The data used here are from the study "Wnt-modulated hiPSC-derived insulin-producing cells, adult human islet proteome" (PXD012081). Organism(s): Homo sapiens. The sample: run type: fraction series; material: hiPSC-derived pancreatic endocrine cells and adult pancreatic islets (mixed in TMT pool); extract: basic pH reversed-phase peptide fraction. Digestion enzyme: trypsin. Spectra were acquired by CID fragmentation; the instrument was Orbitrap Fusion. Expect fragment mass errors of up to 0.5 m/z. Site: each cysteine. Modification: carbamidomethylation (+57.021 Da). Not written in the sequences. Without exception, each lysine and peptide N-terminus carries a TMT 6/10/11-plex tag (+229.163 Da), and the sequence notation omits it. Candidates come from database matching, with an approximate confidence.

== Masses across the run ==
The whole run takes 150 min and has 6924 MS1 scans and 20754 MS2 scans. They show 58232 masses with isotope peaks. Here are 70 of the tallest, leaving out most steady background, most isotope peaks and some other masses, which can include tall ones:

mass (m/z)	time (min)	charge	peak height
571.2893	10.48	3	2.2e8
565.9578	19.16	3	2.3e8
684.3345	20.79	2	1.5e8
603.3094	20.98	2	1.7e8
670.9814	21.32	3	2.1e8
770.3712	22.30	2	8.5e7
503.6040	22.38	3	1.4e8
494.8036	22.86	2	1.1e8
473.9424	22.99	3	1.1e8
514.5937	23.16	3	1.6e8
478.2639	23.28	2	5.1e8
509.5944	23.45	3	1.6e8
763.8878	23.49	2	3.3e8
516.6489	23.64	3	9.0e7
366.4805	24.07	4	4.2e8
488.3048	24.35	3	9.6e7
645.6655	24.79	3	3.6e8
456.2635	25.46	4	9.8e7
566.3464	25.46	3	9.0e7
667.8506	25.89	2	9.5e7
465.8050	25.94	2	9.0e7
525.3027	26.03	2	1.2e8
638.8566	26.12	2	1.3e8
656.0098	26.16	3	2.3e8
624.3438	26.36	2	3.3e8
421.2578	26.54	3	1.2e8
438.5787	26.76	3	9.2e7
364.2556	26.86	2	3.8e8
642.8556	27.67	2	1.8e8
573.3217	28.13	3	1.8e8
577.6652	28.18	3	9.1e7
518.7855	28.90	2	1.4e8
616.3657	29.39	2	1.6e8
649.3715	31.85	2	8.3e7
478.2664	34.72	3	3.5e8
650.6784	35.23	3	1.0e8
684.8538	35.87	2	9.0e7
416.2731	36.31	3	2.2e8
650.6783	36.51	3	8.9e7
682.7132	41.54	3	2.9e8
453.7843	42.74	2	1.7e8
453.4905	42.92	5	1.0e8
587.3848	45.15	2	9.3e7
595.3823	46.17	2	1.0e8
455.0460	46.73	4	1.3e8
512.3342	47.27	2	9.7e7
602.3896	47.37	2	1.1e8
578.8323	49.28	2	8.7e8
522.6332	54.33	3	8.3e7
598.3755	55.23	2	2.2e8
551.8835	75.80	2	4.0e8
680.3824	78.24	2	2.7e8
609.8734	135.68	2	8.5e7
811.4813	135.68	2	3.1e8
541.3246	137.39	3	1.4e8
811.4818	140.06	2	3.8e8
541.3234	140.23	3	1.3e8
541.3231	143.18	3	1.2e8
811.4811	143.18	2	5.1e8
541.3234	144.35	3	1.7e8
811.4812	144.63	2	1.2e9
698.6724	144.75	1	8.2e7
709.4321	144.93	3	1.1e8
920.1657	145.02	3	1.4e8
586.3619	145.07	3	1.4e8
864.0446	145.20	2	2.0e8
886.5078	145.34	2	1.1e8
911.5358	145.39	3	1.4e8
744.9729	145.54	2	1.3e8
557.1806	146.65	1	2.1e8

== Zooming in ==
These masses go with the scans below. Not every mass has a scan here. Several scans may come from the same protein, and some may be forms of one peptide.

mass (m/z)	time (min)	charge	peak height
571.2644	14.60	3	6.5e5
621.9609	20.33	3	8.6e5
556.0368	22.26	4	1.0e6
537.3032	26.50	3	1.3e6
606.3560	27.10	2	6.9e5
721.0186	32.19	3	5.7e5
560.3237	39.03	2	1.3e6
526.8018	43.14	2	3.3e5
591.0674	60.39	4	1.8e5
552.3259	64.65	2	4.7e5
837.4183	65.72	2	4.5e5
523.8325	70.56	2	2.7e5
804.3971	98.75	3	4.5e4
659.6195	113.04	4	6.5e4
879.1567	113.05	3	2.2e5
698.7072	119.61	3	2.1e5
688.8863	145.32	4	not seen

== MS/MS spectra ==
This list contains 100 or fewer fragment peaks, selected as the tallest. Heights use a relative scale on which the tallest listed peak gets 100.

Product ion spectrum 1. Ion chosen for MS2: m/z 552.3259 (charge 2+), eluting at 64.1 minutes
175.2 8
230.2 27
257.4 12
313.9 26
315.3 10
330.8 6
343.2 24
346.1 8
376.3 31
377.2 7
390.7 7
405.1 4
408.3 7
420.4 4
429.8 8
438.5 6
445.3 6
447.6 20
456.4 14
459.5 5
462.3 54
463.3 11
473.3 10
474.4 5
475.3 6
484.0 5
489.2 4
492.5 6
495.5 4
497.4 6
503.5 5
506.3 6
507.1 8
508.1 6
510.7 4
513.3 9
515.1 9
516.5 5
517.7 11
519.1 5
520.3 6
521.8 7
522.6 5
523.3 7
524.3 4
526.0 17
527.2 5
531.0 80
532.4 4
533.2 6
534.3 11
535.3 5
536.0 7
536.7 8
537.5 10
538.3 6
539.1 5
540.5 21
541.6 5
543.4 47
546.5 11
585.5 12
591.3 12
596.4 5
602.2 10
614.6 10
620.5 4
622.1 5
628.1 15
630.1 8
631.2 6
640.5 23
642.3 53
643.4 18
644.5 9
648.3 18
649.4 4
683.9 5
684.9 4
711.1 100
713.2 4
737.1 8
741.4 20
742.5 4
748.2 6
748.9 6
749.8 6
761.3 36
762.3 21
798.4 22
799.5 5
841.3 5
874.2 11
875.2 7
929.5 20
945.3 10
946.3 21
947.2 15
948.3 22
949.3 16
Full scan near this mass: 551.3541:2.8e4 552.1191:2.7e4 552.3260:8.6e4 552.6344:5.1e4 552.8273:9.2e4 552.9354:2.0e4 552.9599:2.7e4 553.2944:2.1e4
Interpreted peaks:
* 175.2 = y1
* 315.3 = a1
* 343.2 = b1
* 346.1 = y3-17
* 456.4 = b2
* 462.3 = y4
* 463.3 = y4 M+1
* 513.3 = b3
* 543.4 = prec-18^2+
* 591.3 = y5
* 642.3 = b4
* 643.4 = b4 M+1
* 648.3 = y6
* 649.4 = y6 M+1
* 741.4 = b5
* 742.5 = b5 M+1
* 761.3 = y7
* 762.3 = y7 M+1
* 798.4 = b6
* 799.5 = b6 M+1
* 929.5 = b7
Possible identities:
  ILGEVGMR, probability 0.99

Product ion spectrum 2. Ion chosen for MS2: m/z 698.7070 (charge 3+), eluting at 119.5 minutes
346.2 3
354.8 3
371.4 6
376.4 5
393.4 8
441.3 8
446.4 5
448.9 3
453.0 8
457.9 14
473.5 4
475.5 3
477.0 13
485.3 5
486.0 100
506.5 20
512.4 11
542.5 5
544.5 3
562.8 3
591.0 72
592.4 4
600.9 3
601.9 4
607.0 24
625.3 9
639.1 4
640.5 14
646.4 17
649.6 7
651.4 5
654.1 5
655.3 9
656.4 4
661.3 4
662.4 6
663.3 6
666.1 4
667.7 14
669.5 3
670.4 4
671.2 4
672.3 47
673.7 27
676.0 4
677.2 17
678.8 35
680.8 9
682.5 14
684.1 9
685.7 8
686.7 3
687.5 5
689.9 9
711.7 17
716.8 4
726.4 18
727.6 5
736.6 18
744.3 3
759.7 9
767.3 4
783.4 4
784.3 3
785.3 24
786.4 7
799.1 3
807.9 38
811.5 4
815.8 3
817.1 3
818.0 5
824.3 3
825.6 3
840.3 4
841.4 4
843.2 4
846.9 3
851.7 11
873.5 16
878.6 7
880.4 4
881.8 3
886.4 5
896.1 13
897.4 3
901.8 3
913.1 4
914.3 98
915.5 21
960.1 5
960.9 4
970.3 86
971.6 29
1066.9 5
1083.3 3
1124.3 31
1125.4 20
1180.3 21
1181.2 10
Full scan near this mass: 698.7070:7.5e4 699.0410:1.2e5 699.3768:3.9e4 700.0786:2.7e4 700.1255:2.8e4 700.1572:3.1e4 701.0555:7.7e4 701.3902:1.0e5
Interpreted peaks:
* 486.0 = y8^2+
* 591.0 = y10^2+
* 625.3 = y5
* 646.4 = y11-18^2+
* 655.3 = y11^2+
* 672.3 = b4
* 711.7 = y12^2+
* 726.4 = y6
* 785.3 = b5
* 786.4 = b5 M+1
* 873.5 = y7
* 896.1 = b14^2+
* 914.3 = b6
* 970.3 = y8
* 1124.3 = b8
* 1125.4 = b8 M+1
Possible identities:
  ESPEIEPLPFTLAHER, probability 0.99

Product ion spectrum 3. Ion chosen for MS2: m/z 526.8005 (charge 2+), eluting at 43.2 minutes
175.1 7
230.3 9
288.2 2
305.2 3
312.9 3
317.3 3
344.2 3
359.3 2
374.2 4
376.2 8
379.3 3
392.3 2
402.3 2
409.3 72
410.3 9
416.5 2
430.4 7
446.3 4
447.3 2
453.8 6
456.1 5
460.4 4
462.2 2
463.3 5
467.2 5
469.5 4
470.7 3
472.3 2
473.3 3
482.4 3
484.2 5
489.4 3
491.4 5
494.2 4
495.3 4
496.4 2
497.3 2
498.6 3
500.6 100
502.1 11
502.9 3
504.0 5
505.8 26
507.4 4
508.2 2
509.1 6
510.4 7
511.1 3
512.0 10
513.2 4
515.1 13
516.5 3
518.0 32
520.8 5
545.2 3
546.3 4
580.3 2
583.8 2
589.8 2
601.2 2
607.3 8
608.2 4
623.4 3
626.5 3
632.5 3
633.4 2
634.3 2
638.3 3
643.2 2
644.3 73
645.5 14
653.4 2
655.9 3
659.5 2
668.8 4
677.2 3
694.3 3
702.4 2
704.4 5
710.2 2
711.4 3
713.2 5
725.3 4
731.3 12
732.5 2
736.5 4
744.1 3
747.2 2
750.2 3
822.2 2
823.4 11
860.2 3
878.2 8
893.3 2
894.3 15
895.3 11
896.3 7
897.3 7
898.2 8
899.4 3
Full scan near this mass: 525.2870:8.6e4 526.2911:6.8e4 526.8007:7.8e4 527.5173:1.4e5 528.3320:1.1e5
Interpreted peaks:
* 175.1 = y1
* 317.3 = b1
* 402.3 = a2
* 409.3 = y3
* 410.3 = y3 M+1
* 430.4 = b2
* 518.0 = prec-18^2+
* 623.4 = y5
* 626.5 = b4-18
* 644.3 = b4
* 645.5 = b4 M+1
* 731.3 = b5
* 732.5 = b5 M+1
Possible identities:
  SLVDSFR, probability 0.90

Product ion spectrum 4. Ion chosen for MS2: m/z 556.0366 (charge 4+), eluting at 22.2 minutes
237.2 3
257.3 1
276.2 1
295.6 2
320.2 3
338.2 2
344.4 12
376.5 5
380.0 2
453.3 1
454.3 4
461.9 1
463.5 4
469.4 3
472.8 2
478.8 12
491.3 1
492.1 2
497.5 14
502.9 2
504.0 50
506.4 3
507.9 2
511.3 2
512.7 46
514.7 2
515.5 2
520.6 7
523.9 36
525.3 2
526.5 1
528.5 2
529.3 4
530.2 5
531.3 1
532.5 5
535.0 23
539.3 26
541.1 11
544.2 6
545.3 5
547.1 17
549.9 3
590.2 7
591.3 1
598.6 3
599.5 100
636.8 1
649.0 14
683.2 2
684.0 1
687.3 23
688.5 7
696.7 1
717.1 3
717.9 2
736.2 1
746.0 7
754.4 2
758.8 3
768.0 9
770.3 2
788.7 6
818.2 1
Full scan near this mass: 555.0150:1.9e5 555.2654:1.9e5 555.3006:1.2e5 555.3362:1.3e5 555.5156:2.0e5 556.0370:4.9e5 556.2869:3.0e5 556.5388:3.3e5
Interpreted peaks:
* 344.4 = y6^2+
* 463.5 = y8^2+
* 478.8 = b8^3+
* 504.0 = y9-18^2+
* 512.7 = y9^2+ or b9^3+
* 590.2 = y5
* 591.3 = y5 M+1
* 599.5 = b6^2+
* 649.0 = b7^2+
* 687.3 = y6
* 768.0 = b9^2+
Possible identities:
  KTAYCDVHTPPGCTR, probability 0.99

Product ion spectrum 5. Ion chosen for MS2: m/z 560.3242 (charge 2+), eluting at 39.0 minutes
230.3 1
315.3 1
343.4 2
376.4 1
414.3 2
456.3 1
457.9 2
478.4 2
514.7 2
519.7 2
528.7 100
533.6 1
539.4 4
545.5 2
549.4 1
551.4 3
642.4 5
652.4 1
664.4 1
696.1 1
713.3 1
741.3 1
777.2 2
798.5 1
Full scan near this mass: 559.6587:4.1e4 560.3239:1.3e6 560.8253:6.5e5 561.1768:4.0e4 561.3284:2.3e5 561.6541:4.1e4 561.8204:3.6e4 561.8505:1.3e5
Interpreted peaks:
* 478.4 = y4
* 551.4 = prec-18^2+
* 642.4 = b4
Possible identities:
  ILGEVGM[+15.9949]R, probability 0.90

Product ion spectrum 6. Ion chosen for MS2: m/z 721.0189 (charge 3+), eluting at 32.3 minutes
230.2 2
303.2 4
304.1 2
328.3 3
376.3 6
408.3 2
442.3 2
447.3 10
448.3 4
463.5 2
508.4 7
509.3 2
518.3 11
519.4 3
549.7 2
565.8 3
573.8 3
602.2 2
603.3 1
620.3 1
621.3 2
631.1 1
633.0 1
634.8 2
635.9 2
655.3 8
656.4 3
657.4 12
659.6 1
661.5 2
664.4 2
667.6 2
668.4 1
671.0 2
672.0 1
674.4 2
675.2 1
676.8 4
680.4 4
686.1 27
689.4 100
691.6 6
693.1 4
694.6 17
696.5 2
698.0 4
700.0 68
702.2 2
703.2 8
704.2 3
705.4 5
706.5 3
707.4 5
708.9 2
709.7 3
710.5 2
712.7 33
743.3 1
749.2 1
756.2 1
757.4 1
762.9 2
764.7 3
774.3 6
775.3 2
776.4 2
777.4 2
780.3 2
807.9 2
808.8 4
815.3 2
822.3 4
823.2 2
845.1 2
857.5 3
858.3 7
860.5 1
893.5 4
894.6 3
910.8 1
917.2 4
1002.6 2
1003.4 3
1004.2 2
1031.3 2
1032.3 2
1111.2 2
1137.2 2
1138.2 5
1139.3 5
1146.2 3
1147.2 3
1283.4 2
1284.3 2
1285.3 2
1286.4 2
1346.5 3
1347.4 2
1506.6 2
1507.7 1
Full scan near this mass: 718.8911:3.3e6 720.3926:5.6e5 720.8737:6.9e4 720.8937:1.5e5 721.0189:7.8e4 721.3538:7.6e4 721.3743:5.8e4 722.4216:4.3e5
Interpreted peaks:
* 328.3 = y4^2+
* 376.3 = y1
* 408.3 = y5^2+
* 447.3 = y2
* 448.3 = y2 M+1
* 518.3 = y3
* 519.4 = y3 M+1
* 565.8 = y8^2+
* 573.8 = b9^2+
* 621.3 = y9-18^2+
* 655.3 = y4
* 656.4 = y4 M+1
* 686.1 = y11-17^2+
* 694.6 = y11^2+
* 774.3 = b5
* 775.3 = b5 M+1
* 822.3 = b13^2+
* 893.5 = b15^2+
* 1346.5 = b11
* 1347.4 = b11 M+1
* 1506.6 = b12
* 1507.7 = b12 M+1
Possible identities:
  VLCGDAGEDAECHAAK, probability 0.99

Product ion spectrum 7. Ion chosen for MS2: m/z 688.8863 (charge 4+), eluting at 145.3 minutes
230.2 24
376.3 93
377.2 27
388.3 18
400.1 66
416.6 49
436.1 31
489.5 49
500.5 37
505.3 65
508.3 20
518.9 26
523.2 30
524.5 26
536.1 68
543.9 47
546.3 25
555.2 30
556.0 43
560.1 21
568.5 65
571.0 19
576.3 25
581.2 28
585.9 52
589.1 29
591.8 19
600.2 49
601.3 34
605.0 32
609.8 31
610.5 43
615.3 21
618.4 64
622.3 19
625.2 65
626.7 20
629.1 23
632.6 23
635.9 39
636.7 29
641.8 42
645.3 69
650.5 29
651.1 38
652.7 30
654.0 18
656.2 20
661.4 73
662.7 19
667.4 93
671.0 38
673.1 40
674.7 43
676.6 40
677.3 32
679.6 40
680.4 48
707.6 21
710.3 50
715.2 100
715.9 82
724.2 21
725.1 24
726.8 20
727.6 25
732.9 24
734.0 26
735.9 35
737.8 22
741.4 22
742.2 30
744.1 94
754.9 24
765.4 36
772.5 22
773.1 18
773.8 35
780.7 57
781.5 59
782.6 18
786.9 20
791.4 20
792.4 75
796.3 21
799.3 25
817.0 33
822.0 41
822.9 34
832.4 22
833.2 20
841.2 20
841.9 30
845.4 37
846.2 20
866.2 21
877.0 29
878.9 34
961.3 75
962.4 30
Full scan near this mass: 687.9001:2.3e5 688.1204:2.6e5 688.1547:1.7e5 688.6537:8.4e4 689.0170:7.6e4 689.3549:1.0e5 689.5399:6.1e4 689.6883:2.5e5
Interpreted peaks:
* 376.3 = y1
* 377.2 = y1 M+1
* 523.2 = y2
* 610.5 = y3
* 615.3 = b4
* 635.9 = b11^2+
* 715.9 = b12^2+
* 741.4 = y10^2+
* 772.5 = b13^2+
* 792.4 = y11^2+
* 822.0 = b14^2+
* 841.9 = y12^2+
* 877.0 = y13^2+
* 878.9 = b15^2+
Possible identities:
  TANVIAAEAVTCLVIDRDSFK with an M+1 precursor, probability 0.99

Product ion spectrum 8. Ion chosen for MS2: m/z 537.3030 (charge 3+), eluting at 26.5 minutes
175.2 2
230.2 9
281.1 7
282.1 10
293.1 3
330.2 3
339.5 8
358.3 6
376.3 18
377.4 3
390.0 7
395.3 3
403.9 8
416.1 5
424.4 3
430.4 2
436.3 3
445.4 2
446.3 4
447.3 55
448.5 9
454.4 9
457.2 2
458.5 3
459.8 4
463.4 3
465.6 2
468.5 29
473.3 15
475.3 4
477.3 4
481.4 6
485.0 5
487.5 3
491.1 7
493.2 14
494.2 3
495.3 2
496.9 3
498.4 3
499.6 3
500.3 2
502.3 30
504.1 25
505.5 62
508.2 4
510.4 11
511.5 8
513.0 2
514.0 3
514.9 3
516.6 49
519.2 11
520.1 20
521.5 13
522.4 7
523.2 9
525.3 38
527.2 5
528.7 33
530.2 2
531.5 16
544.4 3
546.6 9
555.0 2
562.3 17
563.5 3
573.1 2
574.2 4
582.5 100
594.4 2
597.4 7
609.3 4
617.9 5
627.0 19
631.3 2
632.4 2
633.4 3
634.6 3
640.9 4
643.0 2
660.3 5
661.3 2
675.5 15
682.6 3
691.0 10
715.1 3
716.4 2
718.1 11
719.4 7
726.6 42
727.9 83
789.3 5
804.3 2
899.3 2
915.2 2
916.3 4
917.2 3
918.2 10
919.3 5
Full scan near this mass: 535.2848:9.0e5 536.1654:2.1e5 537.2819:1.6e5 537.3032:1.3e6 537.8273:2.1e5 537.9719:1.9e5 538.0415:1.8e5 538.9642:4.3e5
Interpreted peaks:
* 339.5 = b3^2+
* 376.3 = y1
* 377.4 = y1 M+1
* 447.3 = y2
* 448.5 = y2 M+1
* 468.5 = b5^2+
* 521.5 = b2
* 531.5 = prec-18^3+
* 562.3 = y3
* 563.5 = y3 M+1
* 582.5 = b7^2+
* 627.0 = y8^2+
* 675.5 = y4
Possible identities:
  QYREELDAK, probability 0.99

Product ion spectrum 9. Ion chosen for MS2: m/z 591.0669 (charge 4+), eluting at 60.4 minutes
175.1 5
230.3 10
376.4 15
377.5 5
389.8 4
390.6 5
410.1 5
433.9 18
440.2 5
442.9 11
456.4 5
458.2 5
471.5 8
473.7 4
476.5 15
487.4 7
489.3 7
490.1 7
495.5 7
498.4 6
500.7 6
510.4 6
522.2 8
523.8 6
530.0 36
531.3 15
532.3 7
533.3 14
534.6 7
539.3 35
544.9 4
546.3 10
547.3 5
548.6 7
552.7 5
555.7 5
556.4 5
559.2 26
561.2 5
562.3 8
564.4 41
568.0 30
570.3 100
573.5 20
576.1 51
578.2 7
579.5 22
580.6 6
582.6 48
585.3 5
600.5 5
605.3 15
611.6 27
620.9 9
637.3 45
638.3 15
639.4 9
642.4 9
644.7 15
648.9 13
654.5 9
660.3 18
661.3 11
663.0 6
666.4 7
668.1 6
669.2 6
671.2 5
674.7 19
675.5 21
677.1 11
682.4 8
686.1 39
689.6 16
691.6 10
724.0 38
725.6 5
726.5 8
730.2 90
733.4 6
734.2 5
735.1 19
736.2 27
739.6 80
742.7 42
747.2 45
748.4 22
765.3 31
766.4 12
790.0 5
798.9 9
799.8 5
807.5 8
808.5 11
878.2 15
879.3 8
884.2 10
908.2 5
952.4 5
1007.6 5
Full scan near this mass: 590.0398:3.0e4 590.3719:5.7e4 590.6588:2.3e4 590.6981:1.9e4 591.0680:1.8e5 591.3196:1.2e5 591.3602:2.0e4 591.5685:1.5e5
Interpreted peaks:
* 175.1 = y1
* 442.9 = y7^2+
* 522.2 = b2
* 531.3 = y4
* 532.3 = y4 M+1
* 539.3 = b9^3+
* 637.3 = b3
* 638.3 = b3 M+1
* 648.9 = b12^3+
* 660.3 = y5
* 674.7 = b7^2+
* 686.1 = y9^2+
* 691.6 = b13^3+
* 739.6 = b8^2+
* 742.7 = y10^2+
* 747.2 = y6
* 765.3 = b4
* 766.4 = b4 M+1
* 798.9 = y11^2+ or b9-18^2+
* 878.2 = b5
* 879.3 = b5 M+1
* 884.2 = y7
Possible identities:
  EYDQLLKEHSELQDR, probability 0.99

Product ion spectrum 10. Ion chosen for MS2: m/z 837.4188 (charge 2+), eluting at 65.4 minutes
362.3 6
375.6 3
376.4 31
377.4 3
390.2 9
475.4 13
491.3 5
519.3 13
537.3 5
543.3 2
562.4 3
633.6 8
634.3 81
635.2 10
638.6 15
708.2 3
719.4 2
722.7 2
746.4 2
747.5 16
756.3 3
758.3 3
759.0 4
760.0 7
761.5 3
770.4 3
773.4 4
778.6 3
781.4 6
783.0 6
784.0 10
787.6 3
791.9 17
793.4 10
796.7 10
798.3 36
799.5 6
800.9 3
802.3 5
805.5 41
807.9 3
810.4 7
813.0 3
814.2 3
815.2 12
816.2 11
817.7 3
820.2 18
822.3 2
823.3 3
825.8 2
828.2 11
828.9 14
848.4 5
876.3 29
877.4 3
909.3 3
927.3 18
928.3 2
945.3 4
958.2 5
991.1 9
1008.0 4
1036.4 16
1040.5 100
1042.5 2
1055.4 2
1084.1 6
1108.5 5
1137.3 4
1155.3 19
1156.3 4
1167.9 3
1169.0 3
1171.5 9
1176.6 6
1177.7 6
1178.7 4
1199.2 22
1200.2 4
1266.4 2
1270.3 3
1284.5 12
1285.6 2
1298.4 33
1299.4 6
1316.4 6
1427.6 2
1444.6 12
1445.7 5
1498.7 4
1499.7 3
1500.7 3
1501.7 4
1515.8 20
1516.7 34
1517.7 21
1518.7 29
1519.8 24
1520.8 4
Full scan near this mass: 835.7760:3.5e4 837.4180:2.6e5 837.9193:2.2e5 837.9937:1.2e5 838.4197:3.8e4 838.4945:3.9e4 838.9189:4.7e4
Interpreted peaks:
* 376.4 = y1
* 377.4 = y1 M+1
* 390.2 = b1
* 475.4 = y2
* 491.3 = a2
* 519.3 = b2
* 634.3 = b3
* 635.2 = b3 M+1
* 638.6 = y3
* 747.5 = b4
* 781.4 = y4-17
* 798.3 = y4
* 799.5 = y4 M+1
* 828.2 = prec-18^2+
* 876.3 = b5
* 877.4 = b5 M+1
* 927.3 = y5
* 928.3 = y5 M+1
* 1036.4 = b6
* 1040.5 = y6
* 1155.3 = y7
* 1156.3 = y7 M+1
* 1171.5 = a7
* 1199.2 = b7
* 1200.2 = b7 M+1
* 1284.5 = y8
* 1285.6 = y8 M+1
* 1298.4 = b8
* 1299.4 = b8 M+1
Possible identities:
  CEDLECYVK, probability 0.99

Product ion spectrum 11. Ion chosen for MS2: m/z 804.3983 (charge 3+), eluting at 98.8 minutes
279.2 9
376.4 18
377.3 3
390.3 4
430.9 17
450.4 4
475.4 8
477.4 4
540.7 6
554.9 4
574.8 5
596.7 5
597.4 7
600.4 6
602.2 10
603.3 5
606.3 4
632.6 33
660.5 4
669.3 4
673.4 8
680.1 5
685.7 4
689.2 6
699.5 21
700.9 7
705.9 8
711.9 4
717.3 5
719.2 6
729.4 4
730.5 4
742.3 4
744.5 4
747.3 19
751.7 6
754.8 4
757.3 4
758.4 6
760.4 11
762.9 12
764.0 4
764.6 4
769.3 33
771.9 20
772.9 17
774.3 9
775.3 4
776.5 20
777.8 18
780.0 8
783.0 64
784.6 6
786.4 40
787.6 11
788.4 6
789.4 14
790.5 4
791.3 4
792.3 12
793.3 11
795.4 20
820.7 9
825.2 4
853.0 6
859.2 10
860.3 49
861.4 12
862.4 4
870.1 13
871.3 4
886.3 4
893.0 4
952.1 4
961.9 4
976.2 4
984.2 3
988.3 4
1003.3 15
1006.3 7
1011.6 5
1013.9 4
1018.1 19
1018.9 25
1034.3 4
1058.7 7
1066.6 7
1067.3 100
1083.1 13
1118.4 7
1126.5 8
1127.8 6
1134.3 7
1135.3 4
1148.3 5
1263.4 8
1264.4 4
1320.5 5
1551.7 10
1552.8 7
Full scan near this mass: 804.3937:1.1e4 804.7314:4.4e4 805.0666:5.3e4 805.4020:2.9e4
Interpreted peaks:
* 376.4 = y1
* 377.3 = y1 M+1
* 390.3 = b1
* 430.9 = y5^2+
* 475.4 = y2
* 600.4 = b3
* 632.6 = b8^2+
* 699.5 = b4
* 776.5 = b10^2+
* 860.3 = y5
* 861.4 = y5 M+1
* 1011.6 = y14^2+
* 1018.9 = b14^2+
* 1551.7 = b10
Possible identities:
  CPLVCFQECQPCQVK, probability 0.99

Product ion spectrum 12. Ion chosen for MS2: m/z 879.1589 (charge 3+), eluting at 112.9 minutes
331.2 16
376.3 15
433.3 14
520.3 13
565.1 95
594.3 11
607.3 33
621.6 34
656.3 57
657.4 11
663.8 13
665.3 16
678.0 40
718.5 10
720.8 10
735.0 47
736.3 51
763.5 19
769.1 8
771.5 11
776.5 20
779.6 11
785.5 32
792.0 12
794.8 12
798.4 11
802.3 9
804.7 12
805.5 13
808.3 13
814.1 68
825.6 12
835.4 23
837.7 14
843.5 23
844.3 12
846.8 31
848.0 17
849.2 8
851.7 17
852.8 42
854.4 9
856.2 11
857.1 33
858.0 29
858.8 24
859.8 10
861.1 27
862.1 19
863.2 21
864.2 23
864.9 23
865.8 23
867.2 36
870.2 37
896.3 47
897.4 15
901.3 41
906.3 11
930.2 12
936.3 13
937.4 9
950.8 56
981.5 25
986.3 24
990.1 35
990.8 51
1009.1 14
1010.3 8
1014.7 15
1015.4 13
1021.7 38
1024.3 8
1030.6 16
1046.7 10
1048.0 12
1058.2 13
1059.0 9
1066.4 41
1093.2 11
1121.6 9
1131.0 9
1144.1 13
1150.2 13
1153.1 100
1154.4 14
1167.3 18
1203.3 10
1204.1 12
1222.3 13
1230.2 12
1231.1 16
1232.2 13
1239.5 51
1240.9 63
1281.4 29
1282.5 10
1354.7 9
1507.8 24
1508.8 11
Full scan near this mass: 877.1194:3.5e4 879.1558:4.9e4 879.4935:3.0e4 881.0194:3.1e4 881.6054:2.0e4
Interpreted peaks:
* 376.3 = y1
* 433.3 = y2
* 520.3 = y3
* 565.1 = b6^2+
* 607.3 = y4
* 621.6 = b7^2+
* 656.3 = b4
* 657.4 = b4 M+1
* 678.0 = b8^2+
* 735.0 = b9^2+
* 736.3 = y5
* 776.5 = b10-18^2+
* 785.5 = b10^2+
* 814.1 = b11^2+
* 870.2 = b12^2+
* 896.3 = y6
* 897.4 = y6 M+1
* 950.8 = b13^2+
* 990.8 = y14^2+
* 1048.0 = y15^2+
* 1066.4 = y8
* 1093.2 = b16-18^2+
* 1131.0 = b17^2+
* 1153.1 = y17^2+
* 1354.7 = b8
* 1507.8 = y12
* 1508.8 = y12 M+1
Possible identities:
  TPLDKDLINTGICESSGK, probability 0.99

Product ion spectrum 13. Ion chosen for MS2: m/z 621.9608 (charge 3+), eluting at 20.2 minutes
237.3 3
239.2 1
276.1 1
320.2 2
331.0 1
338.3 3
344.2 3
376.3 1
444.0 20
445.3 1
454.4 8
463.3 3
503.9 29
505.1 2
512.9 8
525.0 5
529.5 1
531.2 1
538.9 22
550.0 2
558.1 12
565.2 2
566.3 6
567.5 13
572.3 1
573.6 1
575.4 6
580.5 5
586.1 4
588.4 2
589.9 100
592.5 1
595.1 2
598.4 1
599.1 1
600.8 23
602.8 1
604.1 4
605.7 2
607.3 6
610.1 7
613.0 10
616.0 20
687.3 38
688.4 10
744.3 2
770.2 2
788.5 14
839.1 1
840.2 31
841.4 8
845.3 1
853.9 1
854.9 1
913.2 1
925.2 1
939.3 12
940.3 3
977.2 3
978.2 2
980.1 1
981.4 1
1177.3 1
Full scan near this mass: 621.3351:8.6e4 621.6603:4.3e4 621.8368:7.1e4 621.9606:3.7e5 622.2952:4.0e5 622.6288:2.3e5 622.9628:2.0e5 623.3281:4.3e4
Relative to scan 4, this peptide measures about 357.26 Da lighter. Shared peaks include scan 4's y6, y6^2+ and y8^2+.
Interpreted peaks:
* 344.2 = y6^2+
* 454.4 = y8-18^2+ or y8-17^2+
* 463.3 = y8^2+
* 503.9 = y9-18^2+
* 512.9 = y9^2+
* 538.9 = b7^2+
* 616.0 = prec-18^3+
* 687.3 = y6
* 688.4 = y6 M+1
* 840.2 = b5
* 841.4 = b5 M+1
* 939.3 = b6
* 940.3 = b6 M+1
Possible identities:
  TAYCDVHTPPGCTR, probability 0.99

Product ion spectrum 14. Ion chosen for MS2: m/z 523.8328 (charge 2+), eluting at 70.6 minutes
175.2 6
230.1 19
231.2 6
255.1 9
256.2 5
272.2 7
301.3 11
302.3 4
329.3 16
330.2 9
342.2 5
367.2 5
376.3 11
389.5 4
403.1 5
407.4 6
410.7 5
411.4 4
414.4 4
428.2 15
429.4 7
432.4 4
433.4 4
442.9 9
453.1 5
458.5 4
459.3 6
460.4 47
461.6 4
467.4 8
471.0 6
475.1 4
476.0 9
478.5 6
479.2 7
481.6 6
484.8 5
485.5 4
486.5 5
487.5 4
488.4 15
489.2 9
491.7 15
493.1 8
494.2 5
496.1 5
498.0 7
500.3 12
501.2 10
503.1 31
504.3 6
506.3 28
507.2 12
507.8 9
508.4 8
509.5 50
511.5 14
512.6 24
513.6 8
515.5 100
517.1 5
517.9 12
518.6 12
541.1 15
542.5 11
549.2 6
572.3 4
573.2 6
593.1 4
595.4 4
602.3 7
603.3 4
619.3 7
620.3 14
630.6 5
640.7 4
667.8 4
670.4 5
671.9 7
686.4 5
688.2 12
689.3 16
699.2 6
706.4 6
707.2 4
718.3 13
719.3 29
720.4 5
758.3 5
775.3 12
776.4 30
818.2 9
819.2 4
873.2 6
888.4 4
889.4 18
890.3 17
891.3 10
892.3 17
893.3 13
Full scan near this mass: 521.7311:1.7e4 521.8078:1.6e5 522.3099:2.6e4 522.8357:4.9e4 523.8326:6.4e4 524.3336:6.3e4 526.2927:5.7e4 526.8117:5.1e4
Interpreted peaks:
* 255.1 = y2-17
* 272.2 = y2
* 301.3 = a1 or y5-18^2+
* 329.3 = b1
* 428.2 = b2
* 506.3 = y4
* 507.2 = y4 M+1
* 619.3 = y5
* 670.4 = b4-18
* 688.2 = b4
* 718.3 = y6
* 775.3 = b5
Possible identities:
  VVLFSPR, probability 0.50
  VVIFSPR, probability 0.50
The I/L forms fit the peaks equally well.

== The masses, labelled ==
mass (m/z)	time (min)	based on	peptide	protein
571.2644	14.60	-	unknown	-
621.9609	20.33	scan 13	TAYCDVHTPPGCTR	BRD1
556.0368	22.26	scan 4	KTAYCDVHTPPGCTR	BRD1
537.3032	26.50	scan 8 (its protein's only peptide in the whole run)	QYREELDAK	ARHGAP28 (rests on one peptide)
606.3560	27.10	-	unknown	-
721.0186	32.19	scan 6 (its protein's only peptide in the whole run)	VLCGDAGEDAECHAAK	IPO8 (rests on one peptide)
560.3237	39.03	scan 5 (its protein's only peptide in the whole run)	ILGEVGM[+15.9949]R	PXDN (rests on one peptide)
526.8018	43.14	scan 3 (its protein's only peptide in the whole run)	SLVDSFR	SLC25A21 (rests on one peptide)
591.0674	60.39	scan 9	EYDQLLKEHSELQDR	BCAP29
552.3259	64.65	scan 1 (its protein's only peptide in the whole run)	ILGEVGMR	PXDN (rests on one peptide)
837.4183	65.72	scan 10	CEDLECYVK	LSG1
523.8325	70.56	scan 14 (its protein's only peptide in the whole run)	VVLFSPR (I or L uncertain)	TYW5 (or a close relative) (rests on one peptide)
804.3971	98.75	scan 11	CPLVCFQECQPCQVK	ZNFX1
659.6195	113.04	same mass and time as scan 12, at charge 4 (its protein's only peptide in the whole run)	TPLDKDLINTGICESSGK	HERC2 (rests on one peptide)
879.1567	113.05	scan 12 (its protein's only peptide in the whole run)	TPLDKDLINTGICESSGK	HERC2 (rests on one peptide)
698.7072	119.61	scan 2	ESPEIEPLPFTLAHER	BIRC6
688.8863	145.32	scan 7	TANVIAAEAVTCLVIDRDSFK with an M+1 precursor	PRKG1

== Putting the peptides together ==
- Scans 4 and 13: 2 peptides of Bromodomain-containing protein 1 (BRD1, O95696). These scans cover residues 381-395 of its 1058 residues.